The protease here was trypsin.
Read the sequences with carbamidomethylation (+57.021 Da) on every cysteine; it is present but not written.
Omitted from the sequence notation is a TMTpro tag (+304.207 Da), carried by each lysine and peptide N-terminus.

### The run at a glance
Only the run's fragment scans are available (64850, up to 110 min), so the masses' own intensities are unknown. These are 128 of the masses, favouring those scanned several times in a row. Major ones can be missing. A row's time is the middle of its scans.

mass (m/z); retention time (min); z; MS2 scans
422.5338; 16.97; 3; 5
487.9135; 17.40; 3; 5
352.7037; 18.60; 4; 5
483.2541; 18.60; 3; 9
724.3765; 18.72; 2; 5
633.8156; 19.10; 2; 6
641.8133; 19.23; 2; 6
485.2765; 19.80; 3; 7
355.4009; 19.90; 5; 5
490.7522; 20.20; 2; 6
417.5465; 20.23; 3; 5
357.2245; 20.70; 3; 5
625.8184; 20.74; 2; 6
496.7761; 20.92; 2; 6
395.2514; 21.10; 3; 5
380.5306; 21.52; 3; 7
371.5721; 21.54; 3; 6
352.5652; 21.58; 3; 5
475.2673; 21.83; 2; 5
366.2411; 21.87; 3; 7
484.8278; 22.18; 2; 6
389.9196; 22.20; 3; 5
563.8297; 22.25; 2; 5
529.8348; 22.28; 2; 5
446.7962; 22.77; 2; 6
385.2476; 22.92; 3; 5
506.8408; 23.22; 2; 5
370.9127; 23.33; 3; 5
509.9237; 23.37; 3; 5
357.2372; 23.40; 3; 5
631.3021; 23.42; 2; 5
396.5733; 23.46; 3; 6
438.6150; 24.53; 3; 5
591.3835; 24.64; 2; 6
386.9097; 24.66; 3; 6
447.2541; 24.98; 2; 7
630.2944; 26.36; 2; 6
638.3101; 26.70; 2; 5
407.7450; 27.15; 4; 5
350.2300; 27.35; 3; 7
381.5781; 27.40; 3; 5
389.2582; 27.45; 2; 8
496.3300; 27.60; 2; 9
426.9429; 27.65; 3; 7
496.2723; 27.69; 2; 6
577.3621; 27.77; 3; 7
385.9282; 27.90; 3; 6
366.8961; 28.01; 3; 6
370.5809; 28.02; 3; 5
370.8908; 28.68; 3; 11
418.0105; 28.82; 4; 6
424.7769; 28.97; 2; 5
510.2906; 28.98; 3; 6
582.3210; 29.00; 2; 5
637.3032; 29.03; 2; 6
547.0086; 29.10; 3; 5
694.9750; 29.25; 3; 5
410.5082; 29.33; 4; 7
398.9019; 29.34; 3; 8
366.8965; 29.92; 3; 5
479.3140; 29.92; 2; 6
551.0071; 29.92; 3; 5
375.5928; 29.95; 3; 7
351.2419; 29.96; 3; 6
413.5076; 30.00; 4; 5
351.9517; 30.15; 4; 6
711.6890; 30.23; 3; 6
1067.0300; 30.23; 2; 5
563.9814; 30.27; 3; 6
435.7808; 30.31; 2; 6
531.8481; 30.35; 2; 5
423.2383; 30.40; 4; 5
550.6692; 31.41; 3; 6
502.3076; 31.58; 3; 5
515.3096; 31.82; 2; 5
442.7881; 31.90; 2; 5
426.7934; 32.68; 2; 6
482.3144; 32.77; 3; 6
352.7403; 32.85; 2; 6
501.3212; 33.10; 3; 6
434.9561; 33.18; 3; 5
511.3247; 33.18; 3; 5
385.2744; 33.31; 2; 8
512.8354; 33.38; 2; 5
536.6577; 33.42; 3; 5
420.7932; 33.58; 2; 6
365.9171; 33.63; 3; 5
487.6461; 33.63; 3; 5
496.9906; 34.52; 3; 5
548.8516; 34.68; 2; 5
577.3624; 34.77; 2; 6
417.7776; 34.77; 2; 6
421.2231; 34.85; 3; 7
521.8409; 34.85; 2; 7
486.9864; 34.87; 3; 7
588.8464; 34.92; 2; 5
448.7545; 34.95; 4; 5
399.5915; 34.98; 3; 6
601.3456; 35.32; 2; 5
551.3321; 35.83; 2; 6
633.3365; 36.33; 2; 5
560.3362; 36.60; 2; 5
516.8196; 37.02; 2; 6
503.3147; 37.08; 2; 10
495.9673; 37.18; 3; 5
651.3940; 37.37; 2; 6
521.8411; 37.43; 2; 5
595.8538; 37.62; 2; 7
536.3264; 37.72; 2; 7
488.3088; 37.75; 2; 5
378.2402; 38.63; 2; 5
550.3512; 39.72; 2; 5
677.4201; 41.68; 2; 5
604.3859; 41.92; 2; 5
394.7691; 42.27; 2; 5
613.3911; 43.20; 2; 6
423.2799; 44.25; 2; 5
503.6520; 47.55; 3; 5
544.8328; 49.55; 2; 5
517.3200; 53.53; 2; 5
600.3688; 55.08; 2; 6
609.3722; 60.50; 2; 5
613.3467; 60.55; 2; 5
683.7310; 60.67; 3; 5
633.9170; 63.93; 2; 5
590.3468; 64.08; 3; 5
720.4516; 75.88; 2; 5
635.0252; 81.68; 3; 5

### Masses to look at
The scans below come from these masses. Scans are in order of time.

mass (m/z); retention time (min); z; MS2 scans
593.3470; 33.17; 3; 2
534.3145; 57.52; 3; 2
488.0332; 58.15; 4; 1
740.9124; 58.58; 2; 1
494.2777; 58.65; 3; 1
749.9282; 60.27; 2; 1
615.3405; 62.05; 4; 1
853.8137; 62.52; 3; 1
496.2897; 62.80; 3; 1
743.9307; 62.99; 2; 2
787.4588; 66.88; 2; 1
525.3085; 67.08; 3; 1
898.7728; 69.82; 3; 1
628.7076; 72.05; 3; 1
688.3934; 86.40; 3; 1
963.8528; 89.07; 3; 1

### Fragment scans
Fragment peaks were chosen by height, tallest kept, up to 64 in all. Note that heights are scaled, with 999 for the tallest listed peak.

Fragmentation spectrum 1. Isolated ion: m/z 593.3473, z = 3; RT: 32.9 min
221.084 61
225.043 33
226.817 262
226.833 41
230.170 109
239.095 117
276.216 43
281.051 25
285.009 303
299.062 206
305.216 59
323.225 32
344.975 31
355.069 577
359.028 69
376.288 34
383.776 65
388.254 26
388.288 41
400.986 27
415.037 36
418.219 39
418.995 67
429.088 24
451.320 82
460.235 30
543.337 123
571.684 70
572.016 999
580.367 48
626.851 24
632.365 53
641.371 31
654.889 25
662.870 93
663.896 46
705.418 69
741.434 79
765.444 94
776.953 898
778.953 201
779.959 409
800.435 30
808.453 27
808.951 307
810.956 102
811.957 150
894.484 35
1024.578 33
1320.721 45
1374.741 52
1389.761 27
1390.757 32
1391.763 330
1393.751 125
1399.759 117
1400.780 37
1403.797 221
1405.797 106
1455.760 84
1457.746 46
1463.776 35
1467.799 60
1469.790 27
Matched peaks:
305.216,tag ion
451.320,y1
572.016,precursor-CH4SO+++
580.367,y2
654.889,y6-H2O++
663.896,y6++
765.444,y4
894.484,y5
Call: M[+15.9949]KEGQEK
P(correct): 0.90

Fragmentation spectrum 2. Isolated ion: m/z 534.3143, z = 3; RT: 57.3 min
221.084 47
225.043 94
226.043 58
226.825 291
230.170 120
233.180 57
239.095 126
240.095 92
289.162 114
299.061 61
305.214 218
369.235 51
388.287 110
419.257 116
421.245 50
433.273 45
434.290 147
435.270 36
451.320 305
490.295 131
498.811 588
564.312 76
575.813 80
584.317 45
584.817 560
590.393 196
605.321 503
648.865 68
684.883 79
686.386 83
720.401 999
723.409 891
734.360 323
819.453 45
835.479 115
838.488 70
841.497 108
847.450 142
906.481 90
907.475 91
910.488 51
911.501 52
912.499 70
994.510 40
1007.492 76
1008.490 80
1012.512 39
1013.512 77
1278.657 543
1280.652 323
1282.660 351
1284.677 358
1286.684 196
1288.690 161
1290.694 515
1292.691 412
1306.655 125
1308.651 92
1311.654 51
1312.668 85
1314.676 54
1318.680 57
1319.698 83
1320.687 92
Matched peaks:
305.214,tag ion
369.235,y3-NH3++
419.257,b1
434.290,y4++
451.320,y1
490.295,b2
498.811,y5++
575.813,b7++
590.393,y2-NH3
605.321,b3
734.360,b4
819.453,a5
847.450,b5
994.510,b6
Call: NADELFRK
P(correct): 0.99

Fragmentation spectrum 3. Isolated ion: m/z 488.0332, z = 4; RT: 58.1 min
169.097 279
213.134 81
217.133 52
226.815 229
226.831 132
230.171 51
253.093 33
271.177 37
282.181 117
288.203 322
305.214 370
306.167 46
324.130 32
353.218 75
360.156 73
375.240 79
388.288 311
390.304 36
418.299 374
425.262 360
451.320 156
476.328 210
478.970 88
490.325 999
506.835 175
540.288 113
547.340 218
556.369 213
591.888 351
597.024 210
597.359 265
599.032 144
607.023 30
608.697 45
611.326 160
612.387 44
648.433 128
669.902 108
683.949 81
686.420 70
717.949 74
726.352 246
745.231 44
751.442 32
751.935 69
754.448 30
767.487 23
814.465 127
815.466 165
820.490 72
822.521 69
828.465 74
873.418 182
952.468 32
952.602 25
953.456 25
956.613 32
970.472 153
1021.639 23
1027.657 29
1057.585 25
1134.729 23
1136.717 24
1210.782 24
Matched peaks:
213.134,y3++
253.093,int. DH
271.177,y2-NH3
288.203,y2
305.214,tag ion
306.167,y5++
324.130,int. ADH
360.156,int. PFD
390.304,a1
418.299,b1
425.262,y3
490.325,b3++
540.288,y4
547.340,b2
611.326,y5
612.387,b5++
669.902,b6++
726.352,y6
873.418,y7
952.468,y8-H2O
970.472,y8
Call: LEKPFDADHLR
P(correct): 0.99

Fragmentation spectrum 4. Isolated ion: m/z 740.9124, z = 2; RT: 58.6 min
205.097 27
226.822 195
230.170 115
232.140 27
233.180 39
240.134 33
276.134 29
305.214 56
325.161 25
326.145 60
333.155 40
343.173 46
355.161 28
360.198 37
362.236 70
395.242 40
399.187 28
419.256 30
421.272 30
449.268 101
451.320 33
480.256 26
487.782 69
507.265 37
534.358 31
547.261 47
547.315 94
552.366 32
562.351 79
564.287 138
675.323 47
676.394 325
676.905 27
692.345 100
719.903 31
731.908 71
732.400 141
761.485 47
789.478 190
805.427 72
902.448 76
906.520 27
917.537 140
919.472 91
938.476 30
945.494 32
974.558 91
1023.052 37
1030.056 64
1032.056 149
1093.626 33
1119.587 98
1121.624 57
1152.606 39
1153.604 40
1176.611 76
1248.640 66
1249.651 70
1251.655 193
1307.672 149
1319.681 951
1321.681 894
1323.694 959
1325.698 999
Matched peaks:
232.140,y2
305.214,tag ion
333.155,int. QGF
343.173,y3-NH3
360.198,y3
362.236,b1
421.272,a2
449.268,b2
507.265,y4
534.358,a3
547.261,y5-NH3
562.351,b3
564.287,y5
675.323,y6-NH3
676.394,b4
692.345,y6
731.908,precursor-H2O++
732.400,precursor-NH3++
761.485,a5
789.478,b5
805.427,y7
902.448,y8-NH3
917.537,b6
919.472,y8
974.558,b7
1093.626,a8
1119.587,y10
1121.624,b8
Call: GSLNIQGFQGR
P(correct): 0.99

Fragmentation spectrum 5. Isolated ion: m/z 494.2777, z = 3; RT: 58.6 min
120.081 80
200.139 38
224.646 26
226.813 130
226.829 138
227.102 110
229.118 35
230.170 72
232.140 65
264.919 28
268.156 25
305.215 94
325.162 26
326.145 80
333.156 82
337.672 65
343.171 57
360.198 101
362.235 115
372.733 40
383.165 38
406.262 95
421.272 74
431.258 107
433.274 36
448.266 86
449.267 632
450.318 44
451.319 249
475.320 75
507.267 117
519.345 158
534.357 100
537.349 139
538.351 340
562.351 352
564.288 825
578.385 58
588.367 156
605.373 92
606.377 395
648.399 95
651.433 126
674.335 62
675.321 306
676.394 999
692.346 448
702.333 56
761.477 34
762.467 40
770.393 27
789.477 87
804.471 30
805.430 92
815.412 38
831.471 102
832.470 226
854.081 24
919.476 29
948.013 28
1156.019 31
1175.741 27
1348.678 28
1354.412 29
Same neutral mass as scan 4, at another charge and at about the same time. Shared peaks include scan 4's b5, y2, y3, y4, y5, y6, y7 and y8.
Matched peaks:
120.081,immonium F
232.140,y2
305.215,tag ion
333.156,int. QGF
343.171,y3-NH3
360.198,y3
362.235,b1
421.272,a2
431.258,b2-H2O
449.267,b2
507.267,y4
534.357,a3
562.351,b3
564.288,y5
648.399,a4
675.321,y6-NH3
676.394,b4
692.346,y6
761.477,a5
789.477,b5
805.430,y7
919.476,y8
Call: GSLNIQGFQGR
P(correct): 0.99

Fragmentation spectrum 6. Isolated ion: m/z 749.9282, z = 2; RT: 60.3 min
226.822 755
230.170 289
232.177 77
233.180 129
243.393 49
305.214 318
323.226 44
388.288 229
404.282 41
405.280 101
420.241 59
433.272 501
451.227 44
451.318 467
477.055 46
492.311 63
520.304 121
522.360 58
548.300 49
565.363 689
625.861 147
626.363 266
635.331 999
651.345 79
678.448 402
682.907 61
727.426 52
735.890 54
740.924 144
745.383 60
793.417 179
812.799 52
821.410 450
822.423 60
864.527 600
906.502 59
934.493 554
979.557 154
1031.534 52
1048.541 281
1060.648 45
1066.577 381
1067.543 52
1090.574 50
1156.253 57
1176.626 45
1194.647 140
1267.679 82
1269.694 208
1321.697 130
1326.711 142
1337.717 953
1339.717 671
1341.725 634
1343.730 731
Matched peaks:
305.214,tag ion
405.280,a1
433.272,b1
451.318,y1
492.311,a2
520.304,b2
565.363,y2
635.331,b3
678.448,y3
740.924,precursor-H2O++
793.417,a4
821.410,b4
864.527,y4
906.502,a5
934.493,b5
979.557,y5
1048.541,b6
1066.577,y6
Call: QSDWLNK
P(correct): 0.99

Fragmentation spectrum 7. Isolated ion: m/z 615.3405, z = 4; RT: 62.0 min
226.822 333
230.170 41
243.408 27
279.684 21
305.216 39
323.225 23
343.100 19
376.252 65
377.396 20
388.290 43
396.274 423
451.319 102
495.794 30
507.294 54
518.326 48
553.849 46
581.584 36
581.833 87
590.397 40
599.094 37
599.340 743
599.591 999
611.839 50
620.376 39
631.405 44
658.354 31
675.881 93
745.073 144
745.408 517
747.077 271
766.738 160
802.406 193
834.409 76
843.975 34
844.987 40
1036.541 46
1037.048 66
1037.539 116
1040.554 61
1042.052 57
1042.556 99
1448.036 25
Matched peaks:
305.216,tag ion
376.252,b1
396.274,y4++
507.294,b2
553.849,y7++
590.397,y2-NH3
599.340,precursor-CH4SO++++
599.591,precursor-CH4SO++++ iso1
620.376,b3
675.881,y9++
834.409,b12++
1042.052,y15++
1042.556,y15++ iso1
Call: AMLANM[+15.9949]RDELSDALKR
P(correct): 0.90

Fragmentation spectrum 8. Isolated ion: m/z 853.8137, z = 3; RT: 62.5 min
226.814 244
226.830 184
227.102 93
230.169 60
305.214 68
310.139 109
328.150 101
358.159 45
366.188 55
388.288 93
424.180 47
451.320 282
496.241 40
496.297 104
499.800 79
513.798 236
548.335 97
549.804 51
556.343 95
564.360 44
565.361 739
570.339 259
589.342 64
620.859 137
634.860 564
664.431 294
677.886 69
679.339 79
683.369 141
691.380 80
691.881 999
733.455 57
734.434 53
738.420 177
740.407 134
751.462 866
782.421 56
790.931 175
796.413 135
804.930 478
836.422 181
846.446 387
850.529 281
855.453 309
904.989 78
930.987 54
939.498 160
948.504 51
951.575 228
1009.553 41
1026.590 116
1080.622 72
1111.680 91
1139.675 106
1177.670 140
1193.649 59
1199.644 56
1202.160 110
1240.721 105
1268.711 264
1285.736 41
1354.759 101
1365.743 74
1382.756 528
Matched peaks:
227.102,int. PE
305.214,tag ion
310.139,int. PET-H2O
328.150,int. PET
451.320,y1
513.798,b6++
548.335,y2-NH3
565.361,y2
570.339,b7++
589.342,y8++
634.860,b8++
664.431,y3
683.369,b9-NH3++
691.881,b9++
733.455,y4-H2O
734.434,y4-NH3
740.407,b10++
751.462,y4
796.413,b11-NH3++
804.930,b11++
846.446,b12-H2O++
850.529,y5
855.453,b12++
904.989,b13++
939.498,b14-H2O++
948.504,b14++
951.575,y6
1009.553,b6-NH3
1026.590,b6
1080.622,y7
1111.680,a7
1139.675,b7
1177.670,y8
1240.721,a8
1268.711,b8
1354.759,a9
1365.743,b9-NH3
1382.756,b9
Call: RLTSTYLENPETVSVNK
P(correct): 0.99

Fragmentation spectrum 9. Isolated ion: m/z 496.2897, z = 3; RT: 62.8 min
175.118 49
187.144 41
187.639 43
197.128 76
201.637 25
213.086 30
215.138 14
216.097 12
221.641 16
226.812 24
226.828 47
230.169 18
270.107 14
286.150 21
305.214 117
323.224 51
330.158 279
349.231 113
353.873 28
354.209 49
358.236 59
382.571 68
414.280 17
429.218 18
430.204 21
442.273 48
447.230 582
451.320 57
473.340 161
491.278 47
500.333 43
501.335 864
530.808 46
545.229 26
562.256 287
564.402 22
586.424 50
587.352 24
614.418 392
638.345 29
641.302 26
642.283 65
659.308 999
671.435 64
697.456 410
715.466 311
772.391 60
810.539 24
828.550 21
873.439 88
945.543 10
Matched peaks:
175.118,y1
187.144,int. IT-CO
197.128,int. IT-H2O
213.086,int. PD
215.138,int. IT
216.097,int. SQ
270.107,int. PDG
286.150,y2-NH3
305.214,tag ion
330.158,y6++
429.218,y4-H2O
430.204,y4-NH3
447.230,y4
473.340,a2
501.335,b2
545.229,y5-NH3
562.256,y5
586.424,a3
614.418,b3
641.302,y6-H2O
642.283,y6-NH3
659.308,y6
697.456,b4-H2O
715.466,b4
772.391,y7
810.539,b5-H2O
828.550,b5
873.439,y8
Call: PVITLPDGSQR
P(correct): 0.99

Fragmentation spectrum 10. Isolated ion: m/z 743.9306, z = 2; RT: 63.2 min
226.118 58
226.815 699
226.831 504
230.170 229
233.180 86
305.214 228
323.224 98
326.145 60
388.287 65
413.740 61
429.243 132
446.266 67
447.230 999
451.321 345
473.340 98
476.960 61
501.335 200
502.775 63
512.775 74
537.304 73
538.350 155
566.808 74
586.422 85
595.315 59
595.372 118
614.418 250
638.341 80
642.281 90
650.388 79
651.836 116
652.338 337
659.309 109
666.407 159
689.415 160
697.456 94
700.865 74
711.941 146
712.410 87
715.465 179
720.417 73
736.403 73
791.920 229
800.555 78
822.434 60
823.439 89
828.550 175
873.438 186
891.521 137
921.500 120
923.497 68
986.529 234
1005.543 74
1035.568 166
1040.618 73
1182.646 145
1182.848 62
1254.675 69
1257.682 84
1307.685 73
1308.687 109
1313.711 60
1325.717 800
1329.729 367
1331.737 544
Same neutral mass as scan 9, at another charge and at about the same time. The peaks in common include that scan's b2, b3, b4, b5, y4, y6 and y8.
Matched peaks:
305.214,tag ion
447.230,y4
473.340,a2
501.335,b2
586.422,a3
614.418,b3
642.281,y6-NH3
659.309,y6
697.456,b4-H2O
715.465,b4
800.555,a5
828.550,b5
873.438,y8
986.529,y9
Call: PVITLPDGSQR
P(correct): 0.99

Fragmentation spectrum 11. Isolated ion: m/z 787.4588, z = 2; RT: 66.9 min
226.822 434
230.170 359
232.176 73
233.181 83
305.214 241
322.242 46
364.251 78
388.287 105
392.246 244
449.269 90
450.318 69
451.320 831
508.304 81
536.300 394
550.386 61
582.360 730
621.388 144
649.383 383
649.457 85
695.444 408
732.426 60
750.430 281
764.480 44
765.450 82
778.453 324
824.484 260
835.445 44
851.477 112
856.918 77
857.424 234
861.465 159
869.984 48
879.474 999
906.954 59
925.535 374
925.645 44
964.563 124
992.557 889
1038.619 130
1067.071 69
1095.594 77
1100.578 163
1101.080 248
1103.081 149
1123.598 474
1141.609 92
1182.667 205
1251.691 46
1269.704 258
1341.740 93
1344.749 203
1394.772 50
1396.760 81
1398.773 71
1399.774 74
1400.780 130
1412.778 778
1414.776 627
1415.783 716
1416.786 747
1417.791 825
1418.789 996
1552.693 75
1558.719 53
Matched peaks:
305.214,tag ion
364.251,a1
392.246,b1
449.269,b2
451.320,y1
508.304,a3
536.300,b3
582.360,y2
621.388,a4
649.383,b4
695.444,y3
732.426,b5-H2O
750.430,b5
778.453,precursor-H2O++
824.484,y4
851.477,a6
861.465,b6-H2O
879.474,b6
925.535,y5
964.563,a7
992.557,b7
1038.619,y6
1123.598,b8
1182.667,y8
Call: SGSLTEIMK
P(correct): 0.99

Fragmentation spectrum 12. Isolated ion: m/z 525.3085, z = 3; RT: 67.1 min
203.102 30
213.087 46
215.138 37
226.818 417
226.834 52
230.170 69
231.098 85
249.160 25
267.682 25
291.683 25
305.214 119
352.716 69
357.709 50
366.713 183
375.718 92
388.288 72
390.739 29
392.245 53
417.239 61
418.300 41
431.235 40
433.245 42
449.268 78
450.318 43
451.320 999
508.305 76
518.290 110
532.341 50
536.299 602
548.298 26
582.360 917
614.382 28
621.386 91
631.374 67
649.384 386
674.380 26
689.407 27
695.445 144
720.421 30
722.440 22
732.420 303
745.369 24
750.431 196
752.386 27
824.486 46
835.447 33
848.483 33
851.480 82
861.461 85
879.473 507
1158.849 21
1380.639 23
Same neutral mass as scan 11, at another charge and at about the same time. Shared peaks include scan 11's b3, b4, b5, b6, y1, y2, y3 and y4.
Matched peaks:
203.102,int. TE-CO
213.087,int. TE-H2O
215.138,int. LT
231.098,int. TE
291.683,y2++
305.214,tag ion
392.245,b1
449.268,b2
451.320,y1
508.305,a3
518.290,b3-H2O
536.299,b3
582.360,y2
621.386,a4
631.374,b4-H2O
649.384,b4
695.445,y3
722.440,a5
732.420,b5-H2O
750.431,b5
824.486,y4
851.480,a6
861.461,b6-H2O
879.473,b6
Call: SGSLTEIMK
P(correct): 0.99

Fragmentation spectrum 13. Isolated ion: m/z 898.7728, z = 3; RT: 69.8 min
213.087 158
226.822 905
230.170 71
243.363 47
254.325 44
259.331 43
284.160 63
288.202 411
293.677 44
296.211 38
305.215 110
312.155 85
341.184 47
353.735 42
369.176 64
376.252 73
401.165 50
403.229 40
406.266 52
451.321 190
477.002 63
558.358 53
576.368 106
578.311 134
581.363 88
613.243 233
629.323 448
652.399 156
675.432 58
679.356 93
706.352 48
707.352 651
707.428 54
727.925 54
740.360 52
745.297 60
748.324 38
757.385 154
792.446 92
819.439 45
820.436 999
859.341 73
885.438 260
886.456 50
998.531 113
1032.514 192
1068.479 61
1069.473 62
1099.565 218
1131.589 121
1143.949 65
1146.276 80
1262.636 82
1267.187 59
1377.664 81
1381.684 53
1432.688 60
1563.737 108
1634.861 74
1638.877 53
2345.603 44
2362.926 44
Matched peaks:
213.087,int. PD
288.202,y2
305.215,tag ion
312.155,int. PDV
369.176,int. PDVG
401.165,int. DVGE
403.229,y3
406.266,b1
578.311,b3
613.243,int. PDVGED
629.323,y5
679.356,a4
707.352,b4
740.360,y6-NH3
757.385,y6
792.446,a5
820.436,b5
885.438,y7
998.531,y8
1032.514,b7
1099.565,y9
1131.589,b8
1262.636,y10
1377.664,y11
1432.688,b11
1563.737,y13
Call: TGDEIPDVGEDYTLQQPEDIR
P(correct): 0.99

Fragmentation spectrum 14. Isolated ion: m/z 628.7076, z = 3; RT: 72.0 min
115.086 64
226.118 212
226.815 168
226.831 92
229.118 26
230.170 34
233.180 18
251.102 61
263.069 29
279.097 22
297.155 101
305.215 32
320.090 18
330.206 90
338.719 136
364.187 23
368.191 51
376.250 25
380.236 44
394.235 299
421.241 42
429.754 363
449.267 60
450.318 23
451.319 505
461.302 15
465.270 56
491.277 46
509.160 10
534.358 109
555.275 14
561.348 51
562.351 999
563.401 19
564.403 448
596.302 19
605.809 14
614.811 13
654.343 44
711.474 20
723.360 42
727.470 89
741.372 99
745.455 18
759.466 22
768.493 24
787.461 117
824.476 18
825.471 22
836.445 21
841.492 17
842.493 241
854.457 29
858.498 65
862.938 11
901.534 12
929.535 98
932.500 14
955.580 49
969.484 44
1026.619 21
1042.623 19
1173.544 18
Matched peaks:
226.118,int. PQ
229.118,int. LN[+0.9840]
251.102,int. N[+0.9840]Y-CO
279.097,int. N[+0.9840]Y
297.155,int. PQA
305.215,tag ion
368.191,int. PQAA
449.267,b2
451.319,y1
534.358,a3
562.351,b3
564.403,y2
596.302,int. PQAALN[+0.9840]
727.470,y3
759.466,a5
787.461,b5
825.471,y4-NH3
842.493,y4
858.498,b6
929.535,b7
955.580,y5
1026.619,y6
1042.623,b8
Call: SGLPQAALN[+0.9840]YIK
P(correct): 0.99

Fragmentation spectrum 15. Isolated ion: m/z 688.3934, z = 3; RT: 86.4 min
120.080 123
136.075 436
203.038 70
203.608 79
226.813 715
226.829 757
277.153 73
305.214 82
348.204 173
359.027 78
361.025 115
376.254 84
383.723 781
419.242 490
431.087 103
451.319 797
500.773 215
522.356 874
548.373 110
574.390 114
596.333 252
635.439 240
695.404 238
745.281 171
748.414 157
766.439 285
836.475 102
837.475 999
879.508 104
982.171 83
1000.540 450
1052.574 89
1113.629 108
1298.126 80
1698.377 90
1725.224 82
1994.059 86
Matched peaks:
136.075,immonium Y
277.153,int. YL
305.214,tag ion
451.319,y1
522.356,y2
596.333,b2
635.439,y3
695.404,b3
766.439,b4
837.475,b5
879.508,y5
1000.540,b6
1113.629,b7
Call: YQVAAYLADEIAK
P(correct): 0.99

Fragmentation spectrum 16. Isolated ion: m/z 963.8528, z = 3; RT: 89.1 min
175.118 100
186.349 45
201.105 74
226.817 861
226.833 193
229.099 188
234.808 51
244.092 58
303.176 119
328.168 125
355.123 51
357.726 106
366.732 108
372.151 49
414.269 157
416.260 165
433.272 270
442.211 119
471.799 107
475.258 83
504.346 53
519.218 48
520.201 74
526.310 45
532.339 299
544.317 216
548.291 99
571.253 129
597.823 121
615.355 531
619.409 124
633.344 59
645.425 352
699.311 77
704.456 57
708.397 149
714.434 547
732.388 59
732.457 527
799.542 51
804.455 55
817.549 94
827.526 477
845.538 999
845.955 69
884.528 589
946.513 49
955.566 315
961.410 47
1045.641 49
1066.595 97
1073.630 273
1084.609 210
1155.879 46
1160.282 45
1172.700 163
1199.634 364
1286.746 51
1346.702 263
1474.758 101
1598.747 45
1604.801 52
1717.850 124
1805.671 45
Matched peaks:
175.118,y1
201.105,int. PM-CO
229.099,int. PM
244.092,int. NE
303.176,y2
328.168,int. PMV
372.151,int. NEQ
416.260,y3
433.272,b1
442.211,int. PMVN
504.346,a2
519.218,int. NEQF
520.201,int. EQFD
526.310,y4-H2O
532.339,b2
544.317,y4
571.253,int. PMVNE
615.355,y5
645.425,b3
699.311,int. PMVNEQ
704.456,a4
732.457,b4
817.549,a5
845.538,b5
884.528,y8
955.566,y9
1045.641,a7
1066.595,y10-H2O
1073.630,b7
1084.609,y10
1172.700,b8
1199.634,y11
1286.746,b9
1346.702,y12
1474.758,y13
1717.850,y15
Call: QVISLPMVNEQFDEAGLVAQLQR
P(correct): 0.99

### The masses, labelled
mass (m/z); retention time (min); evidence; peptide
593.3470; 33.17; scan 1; M[+15.9949]KEGQEK
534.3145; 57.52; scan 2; NADELFRK
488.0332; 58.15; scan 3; LEKPFDADHLR
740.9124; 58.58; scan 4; GSLNIQGFQGR
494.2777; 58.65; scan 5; GSLNIQGFQGR
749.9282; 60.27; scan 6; QSDWLNK
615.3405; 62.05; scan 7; AMLANM[+15.9949]RDELSDALKR
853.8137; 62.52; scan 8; RLTSTYLENPETVSVNK
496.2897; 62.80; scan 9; PVITLPDGSQR
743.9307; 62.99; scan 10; PVITLPDGSQR
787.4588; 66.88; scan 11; SGSLTEIMK
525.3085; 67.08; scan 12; SGSLTEIMK
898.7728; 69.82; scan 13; TGDEIPDVGEDYTLQQPEDIR
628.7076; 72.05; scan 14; SGLPQAALN[+0.9840]YIK
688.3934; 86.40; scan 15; YQVAAYLADEIAK
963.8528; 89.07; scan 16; QVISLPMVNEQFDEAGLVAQLQR